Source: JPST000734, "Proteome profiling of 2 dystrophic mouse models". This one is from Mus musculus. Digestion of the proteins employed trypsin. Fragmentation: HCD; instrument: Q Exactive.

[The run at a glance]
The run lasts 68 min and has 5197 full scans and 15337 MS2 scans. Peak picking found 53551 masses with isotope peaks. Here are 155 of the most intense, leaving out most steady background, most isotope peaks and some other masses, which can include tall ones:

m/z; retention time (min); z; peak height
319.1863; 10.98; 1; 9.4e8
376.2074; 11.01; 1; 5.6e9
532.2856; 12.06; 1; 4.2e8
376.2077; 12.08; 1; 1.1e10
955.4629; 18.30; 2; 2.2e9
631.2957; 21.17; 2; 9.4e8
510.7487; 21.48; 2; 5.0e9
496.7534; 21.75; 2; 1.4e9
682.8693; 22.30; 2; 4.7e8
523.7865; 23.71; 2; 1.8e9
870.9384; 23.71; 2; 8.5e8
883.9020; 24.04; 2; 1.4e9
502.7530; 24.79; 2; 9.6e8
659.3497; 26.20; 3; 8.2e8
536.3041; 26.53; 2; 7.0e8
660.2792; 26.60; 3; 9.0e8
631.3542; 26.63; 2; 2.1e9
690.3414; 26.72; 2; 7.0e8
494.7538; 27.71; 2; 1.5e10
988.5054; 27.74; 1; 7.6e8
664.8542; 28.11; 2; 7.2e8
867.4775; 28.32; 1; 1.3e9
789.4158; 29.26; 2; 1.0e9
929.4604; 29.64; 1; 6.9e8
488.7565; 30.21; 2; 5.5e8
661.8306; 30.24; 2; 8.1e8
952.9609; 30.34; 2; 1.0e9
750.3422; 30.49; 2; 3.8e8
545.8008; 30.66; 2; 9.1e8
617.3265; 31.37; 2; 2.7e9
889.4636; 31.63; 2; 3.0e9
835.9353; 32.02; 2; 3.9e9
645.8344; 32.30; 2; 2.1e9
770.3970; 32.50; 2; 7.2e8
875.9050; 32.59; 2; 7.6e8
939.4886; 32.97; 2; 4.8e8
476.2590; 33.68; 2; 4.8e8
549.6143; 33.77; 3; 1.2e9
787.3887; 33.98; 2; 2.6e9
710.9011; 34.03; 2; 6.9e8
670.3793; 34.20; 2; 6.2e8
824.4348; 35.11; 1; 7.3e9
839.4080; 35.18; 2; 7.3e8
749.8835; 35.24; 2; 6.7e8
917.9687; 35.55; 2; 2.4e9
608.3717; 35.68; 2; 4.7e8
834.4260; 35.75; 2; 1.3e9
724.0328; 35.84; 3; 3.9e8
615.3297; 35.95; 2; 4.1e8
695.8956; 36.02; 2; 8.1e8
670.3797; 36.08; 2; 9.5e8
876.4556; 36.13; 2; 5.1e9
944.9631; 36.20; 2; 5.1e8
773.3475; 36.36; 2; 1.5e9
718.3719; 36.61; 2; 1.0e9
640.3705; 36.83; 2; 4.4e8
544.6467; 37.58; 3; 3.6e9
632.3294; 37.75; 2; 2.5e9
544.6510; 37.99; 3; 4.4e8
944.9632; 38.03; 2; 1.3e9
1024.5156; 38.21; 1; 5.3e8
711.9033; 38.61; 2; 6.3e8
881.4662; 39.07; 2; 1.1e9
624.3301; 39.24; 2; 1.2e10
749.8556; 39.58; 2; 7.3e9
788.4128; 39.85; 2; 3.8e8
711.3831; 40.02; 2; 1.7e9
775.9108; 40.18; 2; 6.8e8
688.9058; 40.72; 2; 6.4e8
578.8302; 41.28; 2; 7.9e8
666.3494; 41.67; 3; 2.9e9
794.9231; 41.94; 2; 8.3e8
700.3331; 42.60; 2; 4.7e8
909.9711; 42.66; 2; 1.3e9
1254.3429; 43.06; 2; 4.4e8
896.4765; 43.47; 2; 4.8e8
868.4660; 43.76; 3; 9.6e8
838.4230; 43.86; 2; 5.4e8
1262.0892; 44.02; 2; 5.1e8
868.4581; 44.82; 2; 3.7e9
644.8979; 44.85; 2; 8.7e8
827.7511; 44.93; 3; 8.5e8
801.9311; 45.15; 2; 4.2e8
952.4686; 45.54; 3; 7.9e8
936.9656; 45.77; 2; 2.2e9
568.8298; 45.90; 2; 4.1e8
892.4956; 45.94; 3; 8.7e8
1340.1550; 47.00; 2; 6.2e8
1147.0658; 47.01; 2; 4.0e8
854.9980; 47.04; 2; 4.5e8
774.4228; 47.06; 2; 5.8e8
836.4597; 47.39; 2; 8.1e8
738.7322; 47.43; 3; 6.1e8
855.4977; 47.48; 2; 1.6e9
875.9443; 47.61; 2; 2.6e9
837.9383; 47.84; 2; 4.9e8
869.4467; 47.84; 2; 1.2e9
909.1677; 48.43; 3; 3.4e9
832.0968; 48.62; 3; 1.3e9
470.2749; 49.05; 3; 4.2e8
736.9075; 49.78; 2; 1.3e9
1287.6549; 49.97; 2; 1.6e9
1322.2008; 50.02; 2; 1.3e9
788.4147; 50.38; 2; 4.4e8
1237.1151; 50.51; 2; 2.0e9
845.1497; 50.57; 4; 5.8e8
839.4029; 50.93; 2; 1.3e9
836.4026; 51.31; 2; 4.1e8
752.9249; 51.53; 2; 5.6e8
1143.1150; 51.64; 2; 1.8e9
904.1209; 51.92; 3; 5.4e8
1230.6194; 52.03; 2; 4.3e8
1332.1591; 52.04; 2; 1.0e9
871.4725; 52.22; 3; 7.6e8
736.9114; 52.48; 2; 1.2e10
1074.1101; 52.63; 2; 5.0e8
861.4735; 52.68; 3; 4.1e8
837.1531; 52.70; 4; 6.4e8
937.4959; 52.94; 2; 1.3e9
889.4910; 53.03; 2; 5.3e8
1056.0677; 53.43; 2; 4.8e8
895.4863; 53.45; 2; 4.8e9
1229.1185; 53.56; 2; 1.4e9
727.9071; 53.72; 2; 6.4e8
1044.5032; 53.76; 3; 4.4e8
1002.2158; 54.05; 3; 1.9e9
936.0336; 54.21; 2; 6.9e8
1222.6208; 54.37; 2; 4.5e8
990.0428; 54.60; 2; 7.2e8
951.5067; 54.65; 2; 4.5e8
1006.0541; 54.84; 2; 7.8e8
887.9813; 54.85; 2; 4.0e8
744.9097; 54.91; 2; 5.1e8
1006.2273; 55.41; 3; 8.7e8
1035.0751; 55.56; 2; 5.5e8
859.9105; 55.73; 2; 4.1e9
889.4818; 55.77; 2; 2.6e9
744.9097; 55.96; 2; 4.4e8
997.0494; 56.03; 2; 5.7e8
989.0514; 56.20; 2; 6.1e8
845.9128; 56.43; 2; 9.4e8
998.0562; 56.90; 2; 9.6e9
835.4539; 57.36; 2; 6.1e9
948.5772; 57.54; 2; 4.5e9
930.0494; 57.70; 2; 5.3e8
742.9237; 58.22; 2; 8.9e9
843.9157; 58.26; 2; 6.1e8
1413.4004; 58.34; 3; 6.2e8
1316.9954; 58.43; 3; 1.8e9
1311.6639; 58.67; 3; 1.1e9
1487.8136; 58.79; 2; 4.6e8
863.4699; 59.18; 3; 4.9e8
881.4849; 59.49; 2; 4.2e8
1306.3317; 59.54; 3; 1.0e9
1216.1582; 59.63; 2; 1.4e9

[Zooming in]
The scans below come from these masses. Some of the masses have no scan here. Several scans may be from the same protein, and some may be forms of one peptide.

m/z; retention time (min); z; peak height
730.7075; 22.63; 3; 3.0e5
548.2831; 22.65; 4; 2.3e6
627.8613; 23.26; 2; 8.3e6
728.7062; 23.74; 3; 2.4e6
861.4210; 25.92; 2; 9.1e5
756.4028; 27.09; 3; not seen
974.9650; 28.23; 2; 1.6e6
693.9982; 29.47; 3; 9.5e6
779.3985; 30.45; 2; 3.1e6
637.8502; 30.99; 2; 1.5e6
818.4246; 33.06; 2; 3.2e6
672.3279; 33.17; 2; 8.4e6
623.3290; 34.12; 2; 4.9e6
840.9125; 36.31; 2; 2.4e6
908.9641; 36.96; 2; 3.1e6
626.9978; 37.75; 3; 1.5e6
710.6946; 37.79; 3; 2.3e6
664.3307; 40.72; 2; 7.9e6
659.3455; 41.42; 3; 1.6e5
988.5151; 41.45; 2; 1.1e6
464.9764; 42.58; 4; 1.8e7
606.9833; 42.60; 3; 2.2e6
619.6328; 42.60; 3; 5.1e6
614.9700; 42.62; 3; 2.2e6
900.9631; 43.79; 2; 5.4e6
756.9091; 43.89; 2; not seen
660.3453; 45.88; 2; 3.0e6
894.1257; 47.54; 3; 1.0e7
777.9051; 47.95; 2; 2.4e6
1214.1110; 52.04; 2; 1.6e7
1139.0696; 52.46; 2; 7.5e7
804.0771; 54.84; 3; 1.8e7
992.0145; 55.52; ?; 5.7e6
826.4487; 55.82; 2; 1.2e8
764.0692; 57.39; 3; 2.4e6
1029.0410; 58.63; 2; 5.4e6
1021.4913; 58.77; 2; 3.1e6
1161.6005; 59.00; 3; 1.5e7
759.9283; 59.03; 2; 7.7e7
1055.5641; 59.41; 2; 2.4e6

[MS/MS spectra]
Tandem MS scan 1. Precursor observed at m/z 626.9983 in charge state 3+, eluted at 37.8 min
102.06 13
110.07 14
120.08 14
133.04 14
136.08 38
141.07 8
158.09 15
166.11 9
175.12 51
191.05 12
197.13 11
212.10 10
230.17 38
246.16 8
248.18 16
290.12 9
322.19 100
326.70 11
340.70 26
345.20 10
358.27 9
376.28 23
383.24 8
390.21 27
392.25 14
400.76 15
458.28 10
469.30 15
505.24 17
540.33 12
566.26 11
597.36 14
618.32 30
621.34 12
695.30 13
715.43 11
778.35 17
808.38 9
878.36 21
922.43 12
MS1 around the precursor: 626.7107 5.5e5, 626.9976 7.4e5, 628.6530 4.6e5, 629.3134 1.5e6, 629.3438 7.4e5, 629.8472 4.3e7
Ions assigned: {"175.12": "y1", "322.19": "y2", "566.26": "y4", "695.30": "y5", "808.38": "y6", "922.43": "y7", "358.27": "b1", "715.43": "b5", "158.09": "y1-NH3", "469.30": "b3-NH3", "102.06": "immonium E", "120.08": "immonium F", "230.17": "whole tag"}
Rank 1: [TMT6plex]-KAGTQIENIEEDFR [0.90]; alternatively K[TMT6plex]AGTQIENIEEDFR [0.05]
These differ only in where the modification sits.

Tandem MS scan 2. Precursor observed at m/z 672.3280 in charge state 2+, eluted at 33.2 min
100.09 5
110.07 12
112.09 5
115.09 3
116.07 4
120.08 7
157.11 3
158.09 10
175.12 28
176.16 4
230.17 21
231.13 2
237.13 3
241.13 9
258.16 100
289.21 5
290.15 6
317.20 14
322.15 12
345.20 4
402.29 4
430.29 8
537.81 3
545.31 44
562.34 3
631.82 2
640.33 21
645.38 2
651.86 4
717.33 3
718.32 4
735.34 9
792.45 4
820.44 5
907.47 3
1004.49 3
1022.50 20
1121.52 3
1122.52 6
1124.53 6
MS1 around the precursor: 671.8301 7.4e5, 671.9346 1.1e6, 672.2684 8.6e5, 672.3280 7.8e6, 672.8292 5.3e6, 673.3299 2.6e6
Ions assigned: {"175.12": "y1", "322.15": "y2", "317.20": "b1", "430.29": "b2", "545.31": "b3", "820.44": "b5", "907.47": "b6", "1022.50": "b7", "157.11": "y1-H2O", "158.09": "y1-NH3", "258.16": "y2-CH4SO", "735.34": "y6-CH4SO", "1004.49": "b7-H2O", "289.21": "a1", "402.29": "a2", "792.45": "a5", "640.33": "p-CH4SO^2", "112.09": "immonium R-NH3", "120.08": "immonium F", "230.17": "whole tag"}
Rank 1: [TMT6plex]-SLDQFSDM[Oxidation]R [0.99]

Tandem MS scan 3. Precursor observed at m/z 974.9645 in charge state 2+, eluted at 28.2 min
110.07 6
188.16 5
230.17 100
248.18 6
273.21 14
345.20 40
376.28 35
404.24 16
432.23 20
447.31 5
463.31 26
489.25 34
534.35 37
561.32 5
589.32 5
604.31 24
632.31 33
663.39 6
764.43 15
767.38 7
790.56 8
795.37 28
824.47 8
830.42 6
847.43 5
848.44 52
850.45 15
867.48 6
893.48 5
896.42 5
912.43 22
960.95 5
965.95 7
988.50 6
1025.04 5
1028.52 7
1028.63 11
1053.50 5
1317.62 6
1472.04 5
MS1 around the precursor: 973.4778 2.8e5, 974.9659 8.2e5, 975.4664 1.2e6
Ions assigned: {"376.28": "y1", "463.31": "y2", "534.35": "y3", "663.39": "y4", "764.43": "y5", "893.48": "y6", "1053.50": "y7", "1317.62": "y9", "345.20": "b1", "432.23": "b2", "489.25": "b3", "632.31": "b4", "795.37": "b5", "896.42": "b6", "404.24": "a2", "604.31": "a4", "767.38": "a5", "965.95": "p-H2O^2", "230.17": "whole tag"}
Rank 1: [TMT6plex]-DSGE[Methyl]YTC[Carbamidomethyl]ETEASK[TMT6plex] [0.90]

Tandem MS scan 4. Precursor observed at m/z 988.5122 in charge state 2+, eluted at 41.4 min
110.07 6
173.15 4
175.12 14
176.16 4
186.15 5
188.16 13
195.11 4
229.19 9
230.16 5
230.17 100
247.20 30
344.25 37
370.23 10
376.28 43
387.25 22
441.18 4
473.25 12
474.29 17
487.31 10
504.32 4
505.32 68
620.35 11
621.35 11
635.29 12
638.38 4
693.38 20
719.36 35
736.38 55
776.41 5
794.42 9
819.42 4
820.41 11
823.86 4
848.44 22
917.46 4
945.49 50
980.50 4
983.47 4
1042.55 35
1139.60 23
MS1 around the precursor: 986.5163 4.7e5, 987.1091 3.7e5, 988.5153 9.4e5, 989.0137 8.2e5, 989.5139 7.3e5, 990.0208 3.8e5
Ions assigned: {"376.28": "y1", "505.32": "y2", "620.35": "y3", "848.44": "y5", "945.49": "y6", "473.25": "y6^2", "1042.55": "y7", "1139.60": "y8", "387.25": "b1", "474.29": "b2", "621.35": "b3", "736.38": "b4", "487.31": "y2-H2O", "719.36": "b4-NH3", "819.42": "b5-H2O", "820.41": "b5-NH3", "917.46": "b6-NH3", "195.11": "internal PP", "441.18": "internal PPMD", "635.29": "internal PPPPMD", "230.17": "whole tag"}
Rank 1: [TMT6plex]-R[Deamidated]SFDTPPPPMDEK[TMT6plex] [0.90]

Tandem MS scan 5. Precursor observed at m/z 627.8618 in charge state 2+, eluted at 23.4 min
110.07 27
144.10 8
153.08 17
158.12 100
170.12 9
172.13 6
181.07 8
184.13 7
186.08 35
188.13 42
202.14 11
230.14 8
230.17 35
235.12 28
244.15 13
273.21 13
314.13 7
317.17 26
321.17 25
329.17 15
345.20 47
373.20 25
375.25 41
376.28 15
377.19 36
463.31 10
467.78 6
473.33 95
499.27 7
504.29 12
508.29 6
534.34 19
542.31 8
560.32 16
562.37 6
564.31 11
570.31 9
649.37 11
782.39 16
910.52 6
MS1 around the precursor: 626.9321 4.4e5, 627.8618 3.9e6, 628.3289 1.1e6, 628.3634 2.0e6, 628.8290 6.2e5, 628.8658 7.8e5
Ions assigned: {"376.28": "y1", "473.33": "y2", "910.52": "y7", "345.20": "b1", "499.27": "b3", "570.31": "b4", "782.39": "b6", "542.31": "a4", "230.17": "whole tag"}
Rank 1: [TMT6plex]-DPGAPDPK[TMT6plex] [0.98]

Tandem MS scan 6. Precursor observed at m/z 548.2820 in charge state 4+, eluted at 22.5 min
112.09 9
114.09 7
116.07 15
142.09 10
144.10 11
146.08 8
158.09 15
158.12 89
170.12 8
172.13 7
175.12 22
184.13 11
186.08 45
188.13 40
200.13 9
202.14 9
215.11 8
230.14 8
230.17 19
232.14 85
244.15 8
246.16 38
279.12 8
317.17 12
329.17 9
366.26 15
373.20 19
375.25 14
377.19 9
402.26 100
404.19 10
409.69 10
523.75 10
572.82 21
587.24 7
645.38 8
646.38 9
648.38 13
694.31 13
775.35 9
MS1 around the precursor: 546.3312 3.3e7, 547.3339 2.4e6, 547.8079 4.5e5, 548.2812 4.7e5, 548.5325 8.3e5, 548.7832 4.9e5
Ions assigned: {"175.12": "y1", "232.14": "y2", "404.19": "y4", "409.69": "y7^2", "523.75": "y9^2", "694.31": "y12^2", "402.26": "b3^2", "572.82": "b6^2", "158.09": "y1-NH3", "215.11": "y2-NH3", "112.09": "immonium R-NH3", "230.17": "whole tag"}
Rank 1: [TMT6plex]-TK[TMT6plex]DPEDLDREEGN[Deamidated]GR [0.90]

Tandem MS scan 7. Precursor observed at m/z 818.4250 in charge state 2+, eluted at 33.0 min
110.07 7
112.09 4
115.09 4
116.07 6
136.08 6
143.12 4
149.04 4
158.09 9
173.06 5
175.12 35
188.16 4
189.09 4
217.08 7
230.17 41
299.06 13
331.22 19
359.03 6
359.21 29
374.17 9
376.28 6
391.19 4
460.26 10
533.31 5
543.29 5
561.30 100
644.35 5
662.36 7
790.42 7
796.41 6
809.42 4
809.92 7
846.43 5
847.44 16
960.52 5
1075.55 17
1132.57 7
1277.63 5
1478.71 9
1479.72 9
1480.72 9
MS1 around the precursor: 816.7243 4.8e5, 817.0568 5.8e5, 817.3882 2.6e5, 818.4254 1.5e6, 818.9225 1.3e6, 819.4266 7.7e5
Ions assigned: {"175.12": "y1", "391.19": "y3", "846.43": "y8", "1277.63": "y12", "359.21": "b1", "460.26": "b2", "662.36": "b4", "790.42": "b5", "847.44": "b6", "960.52": "b7", "1075.55": "b8", "1132.57": "b9", "158.09": "y1-NH3", "374.17": "y3-NH3", "543.29": "b3-H2O", "644.35": "b4-H2O", "331.22": "a1", "533.31": "a3", "809.42": "p-H2O^2", "173.06": "internal DG", "189.09": "internal SE-CO", "217.08": "internal SE", "112.09": "immonium R-NH3", "230.17": "whole tag", "809.92": "p-H2O^2 isotope"}
Rank 1: [TMT6plex]-ETTTQGLDGLSER [0.99]

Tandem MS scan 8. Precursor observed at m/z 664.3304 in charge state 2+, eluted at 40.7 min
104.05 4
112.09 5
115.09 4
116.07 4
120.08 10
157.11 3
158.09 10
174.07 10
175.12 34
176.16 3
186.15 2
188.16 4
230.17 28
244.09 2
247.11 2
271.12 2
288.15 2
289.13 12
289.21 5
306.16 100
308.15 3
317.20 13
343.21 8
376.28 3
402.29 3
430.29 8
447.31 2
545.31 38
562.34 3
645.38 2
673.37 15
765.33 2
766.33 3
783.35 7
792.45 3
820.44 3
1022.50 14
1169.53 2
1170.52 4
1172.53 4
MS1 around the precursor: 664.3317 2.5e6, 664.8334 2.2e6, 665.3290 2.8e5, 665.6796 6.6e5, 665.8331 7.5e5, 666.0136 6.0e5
Relative to scan 2, this peptide measures about 16.00 Da lighter. Recurring here: that scan's b1, b2, b3, b5, b7 and y1. Shifted by that mass: scan 2's y2 to 306.16.
Ions assigned: {"175.12": "y1", "306.16": "y2", "783.35": "y6", "317.20": "b1", "430.29": "b2", "545.31": "b3", "673.37": "b4", "820.44": "b5", "1022.50": "b7", "157.11": "y1-H2O", "158.09": "y1-NH3", "288.15": "y2-H2O", "289.13": "y2-NH3", "765.33": "y6-H2O", "766.33": "y6-NH3", "289.21": "a1", "402.29": "a2", "645.38": "a4", "792.45": "a5", "244.09": "internal DQ", "104.05": "immonium M", "112.09": "immonium R-NH3", "120.08": "immonium F", "230.17": "whole tag"}
Rank 1: [TMT6plex]-SLDQFSDMR [0.99]

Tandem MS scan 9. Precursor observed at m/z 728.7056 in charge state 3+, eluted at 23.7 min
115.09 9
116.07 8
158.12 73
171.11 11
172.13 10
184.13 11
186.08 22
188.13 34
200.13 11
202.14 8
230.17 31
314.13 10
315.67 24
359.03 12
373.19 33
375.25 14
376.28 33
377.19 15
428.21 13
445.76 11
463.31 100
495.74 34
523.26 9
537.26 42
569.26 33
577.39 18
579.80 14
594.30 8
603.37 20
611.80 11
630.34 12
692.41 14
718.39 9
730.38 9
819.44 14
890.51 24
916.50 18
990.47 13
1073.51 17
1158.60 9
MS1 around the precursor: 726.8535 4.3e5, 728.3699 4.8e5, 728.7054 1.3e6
Ions assigned: {"376.28": "y1", "463.31": "y2", "630.34": "b3", "315.67": "b3^2", "373.19": "b4^2", "990.47": "b7", "495.74": "b7^2", "569.26": "b8^2", "1073.51": "b8-CH4SO", "314.13": "internal PTD", "230.17": "whole tag"}
Rank 1: [TMT6plex]-REDDTSGM[Oxidation]LPTDRSK[TMT6plex] isolated at M+2 [0.25]

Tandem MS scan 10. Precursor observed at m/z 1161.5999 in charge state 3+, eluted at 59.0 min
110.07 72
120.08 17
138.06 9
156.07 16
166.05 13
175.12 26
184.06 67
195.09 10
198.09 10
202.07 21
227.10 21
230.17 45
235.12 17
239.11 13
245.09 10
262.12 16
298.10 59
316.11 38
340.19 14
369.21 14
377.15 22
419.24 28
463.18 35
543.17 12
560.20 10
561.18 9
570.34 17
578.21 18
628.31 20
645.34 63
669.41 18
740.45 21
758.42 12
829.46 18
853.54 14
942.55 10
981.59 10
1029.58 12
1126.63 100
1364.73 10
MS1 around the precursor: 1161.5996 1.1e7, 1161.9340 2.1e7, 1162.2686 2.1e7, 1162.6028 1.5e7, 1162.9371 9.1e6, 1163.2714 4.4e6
Ions assigned: {"175.12": "y1", "419.24": "y3", "645.34": "y5", "758.42": "y6", "829.46": "y7", "942.55": "y8", "1029.58": "y9", "1126.63": "y10", "1364.73": "y12", "628.31": "y5-NH3", "227.10": "internal PE", "235.12": "internal HP", "239.11": "internal TH", "262.12": "internal NF", "340.19": "internal IPE", "369.21": "internal PSLA", "377.15": "internal NFD", "110.07": "immonium H", "120.08": "immonium F", "230.17": "whole tag"}
Rank 1: [TMT6plex]-TNFDAFPDK[Succinyl]VAIQLNDTHPSLAIPELMR [0.35]

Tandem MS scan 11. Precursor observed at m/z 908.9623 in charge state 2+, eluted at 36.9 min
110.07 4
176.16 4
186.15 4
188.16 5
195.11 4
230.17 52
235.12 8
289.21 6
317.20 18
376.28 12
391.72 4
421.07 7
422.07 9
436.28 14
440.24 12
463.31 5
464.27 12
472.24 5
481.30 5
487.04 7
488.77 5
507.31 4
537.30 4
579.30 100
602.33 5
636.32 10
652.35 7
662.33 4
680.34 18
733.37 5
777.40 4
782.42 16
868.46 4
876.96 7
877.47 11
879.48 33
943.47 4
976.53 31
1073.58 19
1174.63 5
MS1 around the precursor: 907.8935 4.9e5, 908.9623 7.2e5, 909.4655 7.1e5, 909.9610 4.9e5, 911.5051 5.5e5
Ions assigned: {"376.28": "y1", "602.33": "y3", "943.47": "y6", "472.24": "y6^2", "317.20": "b1", "464.27": "b2", "579.30": "b3", "680.34": "b4", "777.40": "b5", "782.42": "y5-CH4SO", "879.48": "y6-CH4SO", "440.24": "y6-CH4SO^2", "976.53": "y7-CH4SO", "1073.58": "y8-CH4SO", "1174.63": "y9-CH4SO", "662.33": "b4-H2O", "289.21": "a1", "436.28": "a2", "652.35": "a4", "876.96": "p-CH4SO^2", "195.11": "internal PP", "230.17": "whole tag", "877.47": "p-CH4SO^2 isotope"}
Rank 1: [TMT6plex]-SFDTPPPPM[Oxidation]D[Dehydrated]EK[TMT6plex] [0.40]; alternatively [TMT6plex]-SFDTPPP[Oxidation]PMD[Dehydrated]EK[TMT6plex] [0.20]; alternatively [TMT6plex]-SFDTPPPP[Oxidation]MD[Dehydrated]EK[TMT6plex] [0.20]
These differ only in where the modification sits.

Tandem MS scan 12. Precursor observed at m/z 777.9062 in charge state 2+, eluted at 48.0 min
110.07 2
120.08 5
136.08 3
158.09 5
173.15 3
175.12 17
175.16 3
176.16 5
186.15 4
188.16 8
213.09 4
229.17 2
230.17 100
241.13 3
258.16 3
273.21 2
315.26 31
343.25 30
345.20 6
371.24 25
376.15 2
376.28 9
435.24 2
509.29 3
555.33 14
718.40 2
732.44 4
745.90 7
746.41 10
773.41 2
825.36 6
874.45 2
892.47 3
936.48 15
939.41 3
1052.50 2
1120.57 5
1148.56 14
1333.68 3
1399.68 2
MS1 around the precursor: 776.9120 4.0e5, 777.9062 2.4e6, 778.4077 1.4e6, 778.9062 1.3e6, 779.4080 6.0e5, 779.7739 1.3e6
Ions assigned: {"175.12": "y1", "435.24": "y3", "343.25": "b1", "555.33": "b3", "718.40": "b4", "892.47": "b6", "1120.57": "b8", "158.09": "y1-NH3", "258.16": "y2-CH4SO", "371.24": "y3-CH4SO", "773.41": "y7-CH4SO", "936.48": "y8-CH4SO", "1148.56": "y10-CH4SO", "874.45": "b6-H2O", "315.26": "a1", "745.90": "p-CH4SO^2", "376.15": "internal PDY", "136.08": "immonium Y", "230.17": "whole tag", "746.41": "p-CH4SO^2 isotope"}
Rank 1: [TMT6plex]-LPDYSSIDIM[Oxidation]R [0.99]

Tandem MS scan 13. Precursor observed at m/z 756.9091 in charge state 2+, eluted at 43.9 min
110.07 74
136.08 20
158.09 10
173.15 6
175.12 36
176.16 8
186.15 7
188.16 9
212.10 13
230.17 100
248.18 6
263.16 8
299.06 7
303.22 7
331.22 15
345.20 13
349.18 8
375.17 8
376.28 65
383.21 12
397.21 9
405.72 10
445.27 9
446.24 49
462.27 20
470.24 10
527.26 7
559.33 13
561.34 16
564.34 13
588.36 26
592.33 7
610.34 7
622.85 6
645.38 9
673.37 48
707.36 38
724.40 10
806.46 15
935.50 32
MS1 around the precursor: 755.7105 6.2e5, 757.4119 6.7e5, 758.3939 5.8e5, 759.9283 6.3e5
Ions assigned: {"376.28": "y1", "588.36": "y3", "806.46": "y5", "331.22": "b1", "445.27": "b2", "592.33": "b3", "707.36": "b4", "303.22": "a1", "564.34": "a3", "230.17": "whole tag"}
Rank 1: [TMT6plex]-TNFDAFPDK[TMT6plex] [0.99]

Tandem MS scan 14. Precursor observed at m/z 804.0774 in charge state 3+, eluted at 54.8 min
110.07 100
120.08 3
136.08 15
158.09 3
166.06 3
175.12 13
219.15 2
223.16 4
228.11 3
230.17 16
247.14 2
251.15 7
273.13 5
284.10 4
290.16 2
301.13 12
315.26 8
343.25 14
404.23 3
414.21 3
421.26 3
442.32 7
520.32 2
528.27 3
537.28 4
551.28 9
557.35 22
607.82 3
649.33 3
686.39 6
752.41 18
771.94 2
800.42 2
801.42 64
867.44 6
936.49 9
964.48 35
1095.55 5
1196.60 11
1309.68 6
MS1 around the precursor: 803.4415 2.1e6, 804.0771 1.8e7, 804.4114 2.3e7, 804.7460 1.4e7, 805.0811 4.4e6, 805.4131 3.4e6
Ions assigned: {"175.12": "y1", "421.26": "y3", "520.32": "y4", "752.41": "y6", "867.44": "y7", "1095.55": "y9", "1196.60": "y10", "1309.68": "y11", "343.25": "b1", "442.32": "b2", "557.35": "b3", "686.39": "b4", "801.42": "b5", "964.48": "b6", "551.28": "b7^2", "607.82": "b8^2", "158.09": "y1-NH3", "404.23": "y3-NH3", "649.33": "b9-H2O^2", "315.26": "a1", "936.49": "a6", "219.15": "internal VF-CO", "223.16": "internal HL-CO", "247.14": "internal VF", "251.15": "internal HL", "273.13": "internal YH-CO", "301.13": "internal YH", "414.21": "internal YHL", "110.07": "immonium H", "120.08": "immonium F", "136.08": "immonium Y", "230.17": "whole tag"}
Rank 1: [TMT6plex]-IVDEDYHLTEVDTMVFVR [0.99]

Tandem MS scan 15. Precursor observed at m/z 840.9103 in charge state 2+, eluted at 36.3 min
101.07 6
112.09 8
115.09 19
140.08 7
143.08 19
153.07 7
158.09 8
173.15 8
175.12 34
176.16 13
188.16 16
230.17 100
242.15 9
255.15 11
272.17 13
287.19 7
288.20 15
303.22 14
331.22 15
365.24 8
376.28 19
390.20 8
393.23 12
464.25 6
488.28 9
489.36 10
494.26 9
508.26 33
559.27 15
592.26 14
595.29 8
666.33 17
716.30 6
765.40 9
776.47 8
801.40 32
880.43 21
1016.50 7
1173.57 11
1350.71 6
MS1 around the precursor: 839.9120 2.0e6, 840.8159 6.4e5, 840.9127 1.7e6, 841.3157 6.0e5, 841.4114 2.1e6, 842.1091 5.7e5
Ions assigned: {"175.12": "y1", "272.17": "y2", "801.40": "y6", "1173.57": "y10", "393.23": "b1", "508.26": "b2", "595.29": "b3", "666.33": "b4", "765.40": "b5", "880.43": "b6", "158.09": "y1-NH3", "255.15": "y2-NH3", "365.24": "a1", "101.07": "immonium Q", "112.09": "immonium R-NH3", "230.17": "whole tag"}
Rank 1: [TMT6plex]-YDSAVDC[Carbamidomethyl]LQQPR [0.90]

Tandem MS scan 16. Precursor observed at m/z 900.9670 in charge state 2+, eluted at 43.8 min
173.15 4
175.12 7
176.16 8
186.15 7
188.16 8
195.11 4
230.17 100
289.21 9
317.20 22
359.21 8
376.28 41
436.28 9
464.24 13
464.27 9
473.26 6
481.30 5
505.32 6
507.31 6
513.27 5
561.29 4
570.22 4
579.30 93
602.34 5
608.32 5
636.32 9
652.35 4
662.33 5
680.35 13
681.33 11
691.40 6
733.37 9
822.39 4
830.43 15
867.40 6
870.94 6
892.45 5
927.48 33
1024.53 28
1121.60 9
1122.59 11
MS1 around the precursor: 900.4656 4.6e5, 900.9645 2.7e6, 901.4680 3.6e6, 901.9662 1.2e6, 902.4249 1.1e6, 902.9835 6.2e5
Ions assigned: {"376.28": "y1", "505.32": "y2", "602.34": "y3", "733.37": "y4", "830.43": "y5", "927.48": "y6", "464.24": "y6^2", "1024.53": "y7", "1121.60": "y8", "561.29": "y8^2", "317.20": "b1", "464.27": "b2", "579.30": "b3", "680.35": "b4", "662.33": "b4-H2O", "289.21": "a1", "436.28": "a2", "652.35": "a4", "892.45": "p-NH3^2", "195.11": "internal PP", "230.17": "whole tag", "1122.59": "y8 isotope"}
Rank 1: [TMT6plex]-SFDTPPPPMD[Dehydrated]EK[TMT6plex] [0.90]

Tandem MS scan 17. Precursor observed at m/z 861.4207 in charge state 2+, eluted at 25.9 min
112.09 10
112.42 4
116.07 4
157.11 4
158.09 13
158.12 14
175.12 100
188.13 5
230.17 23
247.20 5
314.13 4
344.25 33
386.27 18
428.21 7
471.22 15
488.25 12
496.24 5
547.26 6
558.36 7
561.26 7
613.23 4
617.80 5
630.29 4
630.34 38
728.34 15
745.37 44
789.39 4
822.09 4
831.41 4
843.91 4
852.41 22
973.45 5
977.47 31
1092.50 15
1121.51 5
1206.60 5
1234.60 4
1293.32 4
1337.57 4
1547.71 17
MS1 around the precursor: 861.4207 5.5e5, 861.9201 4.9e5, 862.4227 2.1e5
Ions assigned: {"175.12": "y1", "488.25": "y4", "789.39": "y7", "977.47": "y9", "1092.50": "y10", "386.27": "b1", "630.34": "b3", "745.37": "b4", "1121.51": "b8", "561.26": "b8^2", "1234.60": "b9", "617.80": "b9^2", "1547.71": "b12", "157.11": "y1-H2O", "158.09": "y1-NH3", "471.22": "y4-NH3", "728.34": "b4-NH3", "973.45": "b7-NH3", "1206.60": "a9", "852.41": "p-H2O^2", "314.13": "internal PTD", "112.09": "immonium R-NH3", "230.17": "whole tag"}
Rank 1: [TMT6plex]-REDDTSGMLPTDR [0.99]

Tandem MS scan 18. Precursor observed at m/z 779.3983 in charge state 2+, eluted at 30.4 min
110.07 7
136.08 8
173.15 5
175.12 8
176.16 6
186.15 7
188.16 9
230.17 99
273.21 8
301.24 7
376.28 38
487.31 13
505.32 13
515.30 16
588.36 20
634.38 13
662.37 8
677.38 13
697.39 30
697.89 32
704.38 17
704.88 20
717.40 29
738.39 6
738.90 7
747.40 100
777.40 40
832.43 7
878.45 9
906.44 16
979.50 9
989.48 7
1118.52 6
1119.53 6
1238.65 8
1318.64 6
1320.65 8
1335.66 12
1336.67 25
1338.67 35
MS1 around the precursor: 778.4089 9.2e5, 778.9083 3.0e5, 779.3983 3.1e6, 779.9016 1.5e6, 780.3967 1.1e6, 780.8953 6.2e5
Ions assigned: {"376.28": "y1", "505.32": "y2", "515.30": "b2", "662.37": "b3", "777.40": "b4", "906.44": "b5", "588.36": "y3-CH4SO", "717.40": "y4-CH4SO", "832.43": "y5-CH4SO", "979.50": "y6-CH4SO", "989.48": "b6-CH4SO", "1118.52": "b7-CH4SO", "487.31": "a2", "634.38": "a3", "878.45": "a5", "747.40": "p-CH4SO^2", "230.17": "whole tag", "1119.53": "b7-CH4SO isotope"}
Rank 1: [TMT6plex]-GK[Succinyl]FDEM[Oxidation]EK[TMT6plex] [0.90]

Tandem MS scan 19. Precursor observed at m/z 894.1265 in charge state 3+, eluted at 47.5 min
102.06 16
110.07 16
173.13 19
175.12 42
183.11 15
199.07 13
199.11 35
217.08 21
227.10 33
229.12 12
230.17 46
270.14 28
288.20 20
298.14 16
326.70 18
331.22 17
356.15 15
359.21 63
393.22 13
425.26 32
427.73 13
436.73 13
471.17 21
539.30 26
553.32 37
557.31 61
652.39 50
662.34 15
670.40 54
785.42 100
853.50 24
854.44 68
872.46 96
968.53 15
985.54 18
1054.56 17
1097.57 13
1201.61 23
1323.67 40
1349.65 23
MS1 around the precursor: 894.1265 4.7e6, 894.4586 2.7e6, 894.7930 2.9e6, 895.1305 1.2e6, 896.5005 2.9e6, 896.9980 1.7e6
Ions assigned: {"175.12": "y1", "288.20": "y2", "425.26": "y3", "359.21": "b1", "557.31": "b3", "670.40": "b4", "785.42": "b5", "872.46": "b6", "985.54": "b7", "1201.61": "b9", "1349.65": "y11-NH3", "539.30": "b3-H2O", "652.39": "b4-H2O", "854.44": "b6-H2O", "1054.56": "b8-H2O", "331.22": "a1", "199.07": "internal SE-H2O", "199.11": "internal PT", "217.08": "internal SE", "227.10": "internal PE", "229.12": "internal LD", "356.15": "internal PEE", "471.17": "internal PEED", "102.06": "immonium E", "110.07": "immonium H", "230.17": "whole tag"}
Rank 1: [TMT6plex]-EPTLDSISELPEEDSRVQ[Deamidated]HLR [0.90]

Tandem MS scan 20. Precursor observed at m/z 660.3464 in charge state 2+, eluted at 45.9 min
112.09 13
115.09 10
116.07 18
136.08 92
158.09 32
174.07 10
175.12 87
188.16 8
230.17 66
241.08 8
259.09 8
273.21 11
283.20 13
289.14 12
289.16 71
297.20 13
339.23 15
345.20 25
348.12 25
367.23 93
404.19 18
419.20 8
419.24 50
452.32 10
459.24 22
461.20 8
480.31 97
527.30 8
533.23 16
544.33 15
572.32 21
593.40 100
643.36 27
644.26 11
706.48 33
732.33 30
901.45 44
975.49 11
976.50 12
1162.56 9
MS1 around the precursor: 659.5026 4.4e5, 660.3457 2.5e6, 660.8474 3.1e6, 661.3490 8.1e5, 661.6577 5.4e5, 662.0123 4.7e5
Ions assigned: {"175.12": "y1", "419.24": "y3", "975.49": "y8", "345.20": "b1", "459.24": "b2", "572.32": "b3", "643.36": "b4", "901.45": "b6", "158.09": "y1-NH3", "289.14": "y2-NH3", "544.33": "a3", "112.09": "immonium R-NH3", "230.17": "whole tag", "976.50": "y8 isotope"}
Rank 1: [TMT6plex]-DNLAE[Methyl]DIMR [0.70]; alternatively [TMT6plex]-DNLAED[Methyl]IMR [0.15]
These differ only in where the modification sits.

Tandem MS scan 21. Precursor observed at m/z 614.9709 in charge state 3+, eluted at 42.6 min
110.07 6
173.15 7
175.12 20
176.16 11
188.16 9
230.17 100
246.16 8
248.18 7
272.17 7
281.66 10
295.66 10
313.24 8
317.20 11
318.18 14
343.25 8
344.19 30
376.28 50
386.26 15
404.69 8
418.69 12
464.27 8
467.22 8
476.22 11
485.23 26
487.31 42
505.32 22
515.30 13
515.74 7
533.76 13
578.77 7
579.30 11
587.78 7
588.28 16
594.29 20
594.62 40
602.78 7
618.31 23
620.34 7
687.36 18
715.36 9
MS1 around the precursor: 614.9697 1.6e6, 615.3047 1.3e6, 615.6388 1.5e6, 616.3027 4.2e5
Compared with scan 16, the neutral mass is about 41.97 Da heavier. Recurring here: scan 16's b1, b2, b3, y1 and y2. Shifted by that mass, divided by the ion's charge: scan 16's y6^2 to 485.23.
Ions assigned: {"376.28": "y1", "505.32": "y2", "485.23": "y6^2", "533.76": "y7^2", "317.20": "b1", "464.27": "b2", "579.30": "b3", "487.31": "y2-H2O", "476.22": "y6-H2O^2", "230.17": "whole tag"}
Rank 1: [TMT6plex]-SFDTPPPPMDEK[TMT6plex], carrying an aluminium ion in place of three protons (+23.958 Da) at an undetermined site [0.90]

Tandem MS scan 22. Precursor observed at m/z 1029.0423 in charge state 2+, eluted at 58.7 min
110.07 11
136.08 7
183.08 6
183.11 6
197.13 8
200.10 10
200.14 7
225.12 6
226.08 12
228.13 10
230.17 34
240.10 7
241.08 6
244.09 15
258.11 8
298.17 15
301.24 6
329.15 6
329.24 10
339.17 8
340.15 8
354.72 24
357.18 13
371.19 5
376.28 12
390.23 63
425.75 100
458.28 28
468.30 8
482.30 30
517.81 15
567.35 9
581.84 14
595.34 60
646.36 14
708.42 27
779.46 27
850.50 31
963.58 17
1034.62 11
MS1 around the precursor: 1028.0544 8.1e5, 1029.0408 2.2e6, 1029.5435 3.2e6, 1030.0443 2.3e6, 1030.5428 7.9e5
Ions assigned: {"329.24": "b1", "458.28": "b2", "595.34": "b3", "708.42": "b4", "779.46": "b5", "850.50": "b6", "963.58": "b7", "1034.62": "b8", "517.81": "b8^2", "581.84": "b9^2", "646.36": "b10^2", "301.24": "a1", "567.35": "a3", "200.10": "internal AQ", "200.14": "internal LN-CO", "226.08": "internal NE-H2O", "228.13": "internal LN", "240.10": "internal QE-H2O", "244.09": "internal NE", "258.11": "internal QE", "329.15": "internal AQE", "339.17": "internal ELN-H2O", "357.18": "internal ELN", "371.19": "internal QEL", "110.07": "immonium H", "136.08": "immonium Y", "230.17": "whole tag"}
Rank 1: [TMT6plex]-VEHIAALAQELNELDY [0.99]

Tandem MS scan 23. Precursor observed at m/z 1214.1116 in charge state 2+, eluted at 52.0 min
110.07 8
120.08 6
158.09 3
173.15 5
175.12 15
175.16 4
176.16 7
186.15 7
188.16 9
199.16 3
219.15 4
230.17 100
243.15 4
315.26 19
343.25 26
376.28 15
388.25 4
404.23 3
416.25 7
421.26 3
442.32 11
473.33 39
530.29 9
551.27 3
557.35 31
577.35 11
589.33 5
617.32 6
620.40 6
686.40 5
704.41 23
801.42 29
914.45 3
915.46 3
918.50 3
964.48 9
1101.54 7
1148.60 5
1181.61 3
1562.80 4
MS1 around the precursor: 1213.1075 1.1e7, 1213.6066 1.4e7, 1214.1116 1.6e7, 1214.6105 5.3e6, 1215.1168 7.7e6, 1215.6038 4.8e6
Ions assigned: {"175.12": "y1", "421.26": "y3", "343.25": "b1", "442.32": "b2", "557.35": "b3", "686.40": "b4", "801.42": "b5", "964.48": "b6", "1101.54": "b7", "158.09": "y1-NH3", "404.23": "y3-NH3", "704.41": "y6-CH4SO", "918.50": "y8-CH4SO", "1148.60": "y10-CH4SO", "315.26": "a1", "1181.61": "p-CH4SO^2", "110.07": "immonium H", "120.08": "immonium F", "230.17": "whole tag"}
Rank 1: [TMT6plex]-IVDEDYHLTEVDTM[Oxidation]VFVR isolated at M+1 [0.99]

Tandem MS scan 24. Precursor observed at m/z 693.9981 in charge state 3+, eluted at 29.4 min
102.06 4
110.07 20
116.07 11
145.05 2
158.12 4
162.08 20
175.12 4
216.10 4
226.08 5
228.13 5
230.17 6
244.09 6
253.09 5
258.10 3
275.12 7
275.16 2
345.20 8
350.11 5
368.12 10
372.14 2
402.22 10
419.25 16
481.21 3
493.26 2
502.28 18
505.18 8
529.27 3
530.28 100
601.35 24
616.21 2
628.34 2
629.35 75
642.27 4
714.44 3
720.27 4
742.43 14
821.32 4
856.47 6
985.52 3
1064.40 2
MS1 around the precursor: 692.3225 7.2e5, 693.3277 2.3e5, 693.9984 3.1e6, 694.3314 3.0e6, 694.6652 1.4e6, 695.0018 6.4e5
Ions assigned: {"162.08": "y1", "275.16": "y2", "642.27": "y5", "345.20": "b1", "402.22": "b2", "530.28": "b3", "629.35": "b4", "742.43": "b5", "856.47": "b6", "985.52": "b7", "502.28": "a3", "601.35": "a4", "714.44": "a5", "216.10": "internal SQ", "226.08": "internal NE-H2O", "228.13": "internal QV", "244.09": "internal NE", "253.09": "internal HD", "275.12": "internal HH", "368.12": "internal HDD", "481.21": "internal HDDL", "505.18": "internal HHDD", "102.06": "immonium E", "110.07": "immonium H", "230.17": "whole tag"}
Rank 1: [TMT6plex]-DGQVINETSQHHDDLE[Methyl] [0.90]

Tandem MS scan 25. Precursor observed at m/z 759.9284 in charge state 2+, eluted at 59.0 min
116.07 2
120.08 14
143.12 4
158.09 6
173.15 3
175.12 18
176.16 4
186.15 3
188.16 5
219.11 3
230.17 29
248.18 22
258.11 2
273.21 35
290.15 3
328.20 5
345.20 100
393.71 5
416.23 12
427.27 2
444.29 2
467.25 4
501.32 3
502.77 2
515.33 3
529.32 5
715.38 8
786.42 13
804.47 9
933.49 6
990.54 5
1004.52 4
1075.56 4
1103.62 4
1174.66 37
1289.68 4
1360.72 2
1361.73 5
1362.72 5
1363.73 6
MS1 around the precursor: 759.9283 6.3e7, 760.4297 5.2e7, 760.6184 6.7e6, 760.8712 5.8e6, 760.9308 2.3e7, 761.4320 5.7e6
Ions assigned: {"175.12": "y1", "444.29": "y4", "515.33": "y5", "804.47": "y8", "990.54": "y10", "1103.62": "y11", "1174.66": "y12", "345.20": "b1", "416.23": "b2", "529.32": "b3", "715.38": "b5", "786.42": "b6", "933.49": "b7", "1004.52": "b8", "1075.56": "b9", "158.09": "y1-NH3", "328.20": "y3-NH3", "427.27": "y4-NH3", "501.32": "a3", "219.11": "internal AF", "258.11": "internal GEA", "290.15": "internal AFA", "120.08": "immonium F", "230.17": "whole tag"}
Rank 1: [TMT6plex]-N[Deamidated]AIGEAFAAVGLR [0.99]

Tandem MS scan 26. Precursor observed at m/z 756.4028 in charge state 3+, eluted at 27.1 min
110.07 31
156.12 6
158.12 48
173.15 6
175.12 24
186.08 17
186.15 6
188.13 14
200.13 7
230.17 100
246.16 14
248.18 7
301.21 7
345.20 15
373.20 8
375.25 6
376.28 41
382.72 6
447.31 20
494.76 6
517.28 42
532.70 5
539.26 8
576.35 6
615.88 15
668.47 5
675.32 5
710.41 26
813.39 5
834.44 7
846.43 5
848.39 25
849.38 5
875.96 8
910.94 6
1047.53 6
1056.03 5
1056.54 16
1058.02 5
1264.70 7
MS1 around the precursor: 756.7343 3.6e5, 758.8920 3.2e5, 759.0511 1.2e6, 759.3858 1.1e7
Ions assigned: {"376.28": "y1", "447.31": "y2", "576.35": "y3", "834.44": "y5", "710.41": "y8^2", "875.96": "y11^2", "301.21": "b1", "517.28": "b3", "848.39": "b6", "846.43": "b11^2", "910.94": "b12^2", "230.17": "whole tag"}
Rank 1: [TMT6plex]-ATN[Deamidated]SEDVK[TMT6plex]EEEEAK[TMT6plex] [0.98]

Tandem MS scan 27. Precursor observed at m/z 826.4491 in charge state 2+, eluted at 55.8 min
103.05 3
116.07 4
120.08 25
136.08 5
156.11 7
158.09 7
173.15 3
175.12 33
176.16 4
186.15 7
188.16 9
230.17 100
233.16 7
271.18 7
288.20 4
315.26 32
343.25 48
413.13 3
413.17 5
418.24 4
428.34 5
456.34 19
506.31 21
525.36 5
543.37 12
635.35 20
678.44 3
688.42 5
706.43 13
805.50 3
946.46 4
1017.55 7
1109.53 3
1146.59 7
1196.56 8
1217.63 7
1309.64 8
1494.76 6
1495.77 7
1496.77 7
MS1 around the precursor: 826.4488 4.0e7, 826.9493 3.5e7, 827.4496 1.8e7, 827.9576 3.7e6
Ions assigned: {"175.12": "y1", "288.20": "y2", "506.31": "y4", "635.35": "y5", "946.46": "y8", "1109.53": "y9", "1196.56": "y10", "1309.64": "y11", "343.25": "b1", "456.34": "b2", "543.37": "b3", "706.43": "b4", "805.50": "b5", "1017.55": "b7", "1146.59": "b8", "1217.63": "b9", "158.09": "y1-NH3", "271.18": "y2-NH3", "418.24": "y3-NH3", "525.36": "b3-H2O", "688.42": "b4-H2O", "315.26": "a1", "428.34": "a2", "678.44": "a4", "413.13": "internal D[Dehydrated]DEA", "120.08": "immonium F", "136.08": "immonium Y", "230.17": "whole tag"}
Rank 1: [TMT6plex]-LLSYVD[Dehydrated]DEAFIR [0.45]; alternatively [TMT6plex]-LLSYVDD[Dehydrated]EAFIR [0.45]
These differ only in where the modification sits.

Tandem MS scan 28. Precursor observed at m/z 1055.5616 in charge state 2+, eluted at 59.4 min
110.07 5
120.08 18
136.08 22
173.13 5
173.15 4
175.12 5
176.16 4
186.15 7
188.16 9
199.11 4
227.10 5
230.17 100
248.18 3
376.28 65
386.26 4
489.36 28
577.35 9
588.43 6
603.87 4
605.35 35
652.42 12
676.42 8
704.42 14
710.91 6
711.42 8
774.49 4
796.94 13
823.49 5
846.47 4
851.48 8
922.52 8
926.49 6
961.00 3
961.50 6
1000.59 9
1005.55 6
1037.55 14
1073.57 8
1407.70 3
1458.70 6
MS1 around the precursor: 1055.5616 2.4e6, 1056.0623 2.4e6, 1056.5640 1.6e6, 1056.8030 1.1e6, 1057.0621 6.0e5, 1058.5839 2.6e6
Ions assigned: {"376.28": "y1", "489.36": "y2", "652.42": "y3", "1073.57": "y6", "605.35": "b2", "704.42": "b3", "851.48": "b4", "922.52": "b5", "1037.55": "b6", "1458.70": "b9", "577.35": "a2", "676.42": "a3", "823.49": "a4", "120.08": "immonium F", "136.08": "immonium Y", "230.17": "whole tag"}
Rank 1: [TMT6plex]-FK[Succinyl]VFADYEEYIK[TMT6plex] [0.90]

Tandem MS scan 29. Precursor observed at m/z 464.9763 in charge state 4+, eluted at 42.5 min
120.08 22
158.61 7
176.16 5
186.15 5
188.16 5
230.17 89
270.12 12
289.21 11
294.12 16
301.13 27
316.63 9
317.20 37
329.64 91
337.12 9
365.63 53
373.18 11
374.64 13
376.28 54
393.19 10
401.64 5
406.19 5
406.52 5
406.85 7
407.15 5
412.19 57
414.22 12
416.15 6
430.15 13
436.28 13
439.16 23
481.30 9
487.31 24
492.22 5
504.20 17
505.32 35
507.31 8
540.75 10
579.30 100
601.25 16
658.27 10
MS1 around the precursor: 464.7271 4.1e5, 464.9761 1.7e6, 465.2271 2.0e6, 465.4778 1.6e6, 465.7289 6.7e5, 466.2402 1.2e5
Against scan 21, this peptide measures about 13.99 Da heavier. The peaks in common include scan 21's b1, b3, y1 and y2. Moved by the same mass, divided by the ion's charge: scan 21's y6^2 to 492.22, y7^2 to 540.75.
Ions assigned: {"376.28": "y1", "505.32": "y2", "492.22": "y6^2", "540.75": "y7^2", "317.20": "b1", "579.30": "b3", "487.31": "y2-H2O", "289.21": "a1", "436.28": "a2", "120.08": "immonium F", "230.17": "whole tag"}
Rank 1: [TMT6plex]-SFDTPPPPMDEK[TMT6plex] plus a calcium ion in place of two protons (+37.947 Da), site not determined [0.90]

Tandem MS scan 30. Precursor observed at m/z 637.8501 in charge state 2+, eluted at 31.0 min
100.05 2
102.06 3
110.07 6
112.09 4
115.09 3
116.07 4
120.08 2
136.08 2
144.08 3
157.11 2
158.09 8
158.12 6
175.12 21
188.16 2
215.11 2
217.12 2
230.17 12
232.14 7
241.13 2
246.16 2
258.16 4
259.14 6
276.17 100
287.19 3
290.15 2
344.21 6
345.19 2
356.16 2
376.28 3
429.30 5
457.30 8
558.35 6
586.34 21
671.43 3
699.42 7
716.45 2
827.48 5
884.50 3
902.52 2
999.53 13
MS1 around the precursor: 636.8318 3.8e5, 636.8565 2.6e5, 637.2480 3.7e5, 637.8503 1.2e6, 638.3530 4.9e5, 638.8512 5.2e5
Ions assigned: {"175.12": "y1", "276.17": "y2", "287.19": "b1", "344.21": "b2", "457.30": "b3", "586.34": "b4", "699.42": "b5", "827.48": "b6", "884.50": "b7", "999.53": "b8", "157.11": "y1-H2O", "158.09": "y1-NH3", "258.16": "y2-H2O", "259.14": "y2-NH3", "429.30": "a3", "558.35": "a4", "671.43": "a5", "102.06": "immonium E", "112.09": "immonium R-NH3", "230.17": "whole tag"}
Rank 1: [TMT6plex]-GGLELQGDTR [0.99]

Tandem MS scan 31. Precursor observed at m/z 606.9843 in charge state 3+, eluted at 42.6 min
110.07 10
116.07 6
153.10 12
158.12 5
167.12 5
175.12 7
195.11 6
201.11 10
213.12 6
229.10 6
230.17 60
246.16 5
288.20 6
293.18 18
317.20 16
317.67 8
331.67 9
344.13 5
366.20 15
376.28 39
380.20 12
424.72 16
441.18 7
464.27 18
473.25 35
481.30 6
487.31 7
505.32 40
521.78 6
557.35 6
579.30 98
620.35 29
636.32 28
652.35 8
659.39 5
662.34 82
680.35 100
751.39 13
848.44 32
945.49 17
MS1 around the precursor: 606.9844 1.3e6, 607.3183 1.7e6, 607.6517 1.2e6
Relative to scan 16, the neutral mass is about 18.01 Da heavier. Recurring here: scan 16's b1, b2, b3, b4, y1 and y2. Shifted by that mass, divided by the ion's charge: that scan's y3 to 620.35, y4 to 751.39, y5 to 848.44, y6 to 945.49, y6^2 to 473.25.
Ions assigned: {"376.28": "y1", "505.32": "y2", "620.35": "y3", "751.39": "y4", "848.44": "y5", "424.72": "y5^2", "945.49": "y6", "473.25": "y6^2", "521.78": "y7^2", "317.20": "b1", "464.27": "b2", "579.30": "b3", "680.35": "b4", "487.31": "y2-H2O", "662.34": "b4-H2O", "652.35": "a4", "167.12": "internal PP-CO", "195.11": "internal PP", "201.11": "internal PM-CO", "229.10": "internal PM", "344.13": "internal PMD", "441.18": "internal PPMD", "230.17": "whole tag"}
Rank 1: [TMT6plex]-SFDTPPPPMDEK[TMT6plex] [0.99]

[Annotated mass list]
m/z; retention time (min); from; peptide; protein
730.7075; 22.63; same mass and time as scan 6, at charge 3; [TMT6plex]-TK[TMT6plex]DPEDLDREEGN[Deamidated]GR; Nexn
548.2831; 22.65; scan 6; [TMT6plex]-TK[TMT6plex]DPEDLDREEGN[Deamidated]GR; Nexn
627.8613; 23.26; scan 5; [TMT6plex]-DPGAPDPK[TMT6plex]; Mylk2
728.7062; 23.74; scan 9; [TMT6plex]-REDDTSGM[Oxidation]LPTDRSK[TMT6plex] isolated at M+2 (only a guess); Lmo7, if the peptide is right
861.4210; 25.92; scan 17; [TMT6plex]-REDDTSGMLPTDR; Lmo7
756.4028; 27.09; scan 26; [TMT6plex]-ATN[Deamidated]SEDVK[TMT6plex]EEEEAK[TMT6plex]; Plcb3
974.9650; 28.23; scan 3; [TMT6plex]-DSGE[Methyl]YTC[Carbamidomethyl]ETEASK[TMT6plex]; Obscn
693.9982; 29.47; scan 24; [TMT6plex]-DGQVINETSQHHDDLE[Methyl]; Vim
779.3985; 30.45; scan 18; [TMT6plex]-GK[Succinyl]FDEM[Oxidation]EK[TMT6plex]; Nexn
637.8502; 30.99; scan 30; [TMT6plex]-GGLELQGDTR; Obscn
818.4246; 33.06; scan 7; [TMT6plex]-ETTTQGLDGLSER; Aldoa
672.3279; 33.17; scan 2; [TMT6plex]-SLDQFSDM[Oxidation]R; Lmo7
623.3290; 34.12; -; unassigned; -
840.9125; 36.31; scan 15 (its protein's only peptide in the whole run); [TMT6plex]-YDSAVDC[Carbamidomethyl]LQQPR; Parp10 (rests on one peptide)
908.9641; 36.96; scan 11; [TMT6plex]-SFDTPPPPM[Oxidation]D[Dehydrated]EK[TMT6plex] (site uncertain); Pgam2
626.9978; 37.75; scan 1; [TMT6plex]-KAGTQIENIEEDFR (site uncertain); Actn3 (or a close relative)
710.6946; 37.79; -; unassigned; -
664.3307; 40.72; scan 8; [TMT6plex]-SLDQFSDMR; Lmo7
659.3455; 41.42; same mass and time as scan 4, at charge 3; [TMT6plex]-R[Deamidated]SFDTPPPPMDEK[TMT6plex]; Pgam2
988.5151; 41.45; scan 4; [TMT6plex]-R[Deamidated]SFDTPPPPMDEK[TMT6plex]; Pgam2
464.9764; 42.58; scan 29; [TMT6plex]-SFDTPPPPMDEK[TMT6plex] + a calcium ion in place of two protons (+37.947 Da) (site open); Pgam2
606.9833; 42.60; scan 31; [TMT6plex]-SFDTPPPPMDEK[TMT6plex]; Pgam2
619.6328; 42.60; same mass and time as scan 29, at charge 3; [TMT6plex]-SFDTPPPPMDEK[TMT6plex] plus a calcium ion in place of two protons (+37.947 Da), site not determined; Pgam2
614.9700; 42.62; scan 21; [TMT6plex]-SFDTPPPPMDEK[TMT6plex] with an aluminium ion in place of three protons (+23.958 Da); the site is not settled; Pgam2
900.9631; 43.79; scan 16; [TMT6plex]-SFDTPPPPMD[Dehydrated]EK[TMT6plex]; Pgam2
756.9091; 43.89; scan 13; [TMT6plex]-TNFDAFPDK[TMT6plex]; Pygm
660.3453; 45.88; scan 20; [TMT6plex]-DNLAE[Methyl]DIMR (site uncertain); Vim
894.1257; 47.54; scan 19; [TMT6plex]-EPTLDSISELPEEDSRVQ[Deamidated]HLR; Obscn
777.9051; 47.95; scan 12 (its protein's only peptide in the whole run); [TMT6plex]-LPDYSSIDIM[Oxidation]R; Trip12 (rests on one peptide)
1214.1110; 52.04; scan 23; [TMT6plex]-IVDEDYHLTEVDTM[Oxidation]VFVR isolated at M+1; Mylk2
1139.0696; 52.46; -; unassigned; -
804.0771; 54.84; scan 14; [TMT6plex]-IVDEDYHLTEVDTMVFVR; Mylk2
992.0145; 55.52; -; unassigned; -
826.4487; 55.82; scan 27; [TMT6plex]-LLSYVD[Dehydrated]DEAFIR (site uncertain); Pygm
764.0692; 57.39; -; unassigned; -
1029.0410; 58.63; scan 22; [TMT6plex]-VEHIAALAQELNELDY; Actn3
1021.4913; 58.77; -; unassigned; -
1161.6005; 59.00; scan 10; [TMT6plex]-TNFDAFPDK[Succinyl]VAIQLNDTHPSLAIPELMR (only a guess); Pygm, if the peptide is right
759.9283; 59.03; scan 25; [TMT6plex]-N[Deamidated]AIGEAFAAVGLR; Obscn
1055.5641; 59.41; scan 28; [TMT6plex]-FK[Succinyl]VFADYEEYIK[TMT6plex]; Pygm

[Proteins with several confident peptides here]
- Scans 1 and 22: 2 peptides of Alpha-actinin-3 (Actn3, O88990). These scans cover residues 60-73 and 464-479 of its 900 residues. 1 of the peptides could also come from a close relative.
- Scans 2, 8 and 17: 2 peptides of LIM domain only 7 (Lmo7, A0AAQ4VMW3). These scans cover residues 1028-1036 and 1443-1455 of its 1713 residues. Scan 9 may belong here too.
- Scans 3, 19, 25 and 30: 4 peptides of Obscurin (Obscn, A2AAJ9). These scans cover residues 85-97, 3324-3336, 4870-4879 and 5701-5721 of its 8886 residues.
- Scans 4, 11, 16, 21, 29 and 31: 2 peptides of Phosphoglycerate mutase 2 (Pgam2, O70250). These scans cover residues 117-129 of its 253 residues.
- Scans 5, 14 and 23: 2 peptides of Myosin light chain kinase 2, skeletal/cardiac muscle (Mylk2, Q8VCR8). These scans cover residues 53-60 and 388-405 of its 613 residues.
- Scans 6 and 18: 2 peptides of Nexilin (Nexn, Q7TPW1). These scans cover residues 40-47 and 121-135 of its 607 residues.
- Scans 13, 27 and 28: 3 peptides of Glycogen phosphorylase, muscle form (Pygm, Q9WUB3). These scans cover residues 325-333, 522-533 and 772-783 of its 842 residues. Scan 10 may belong here too.
- Scans 20 and 24: 2 peptides of Vimentin (Vim, P20152). These scans cover residues 176-184 and 451-466 of its 466 residues.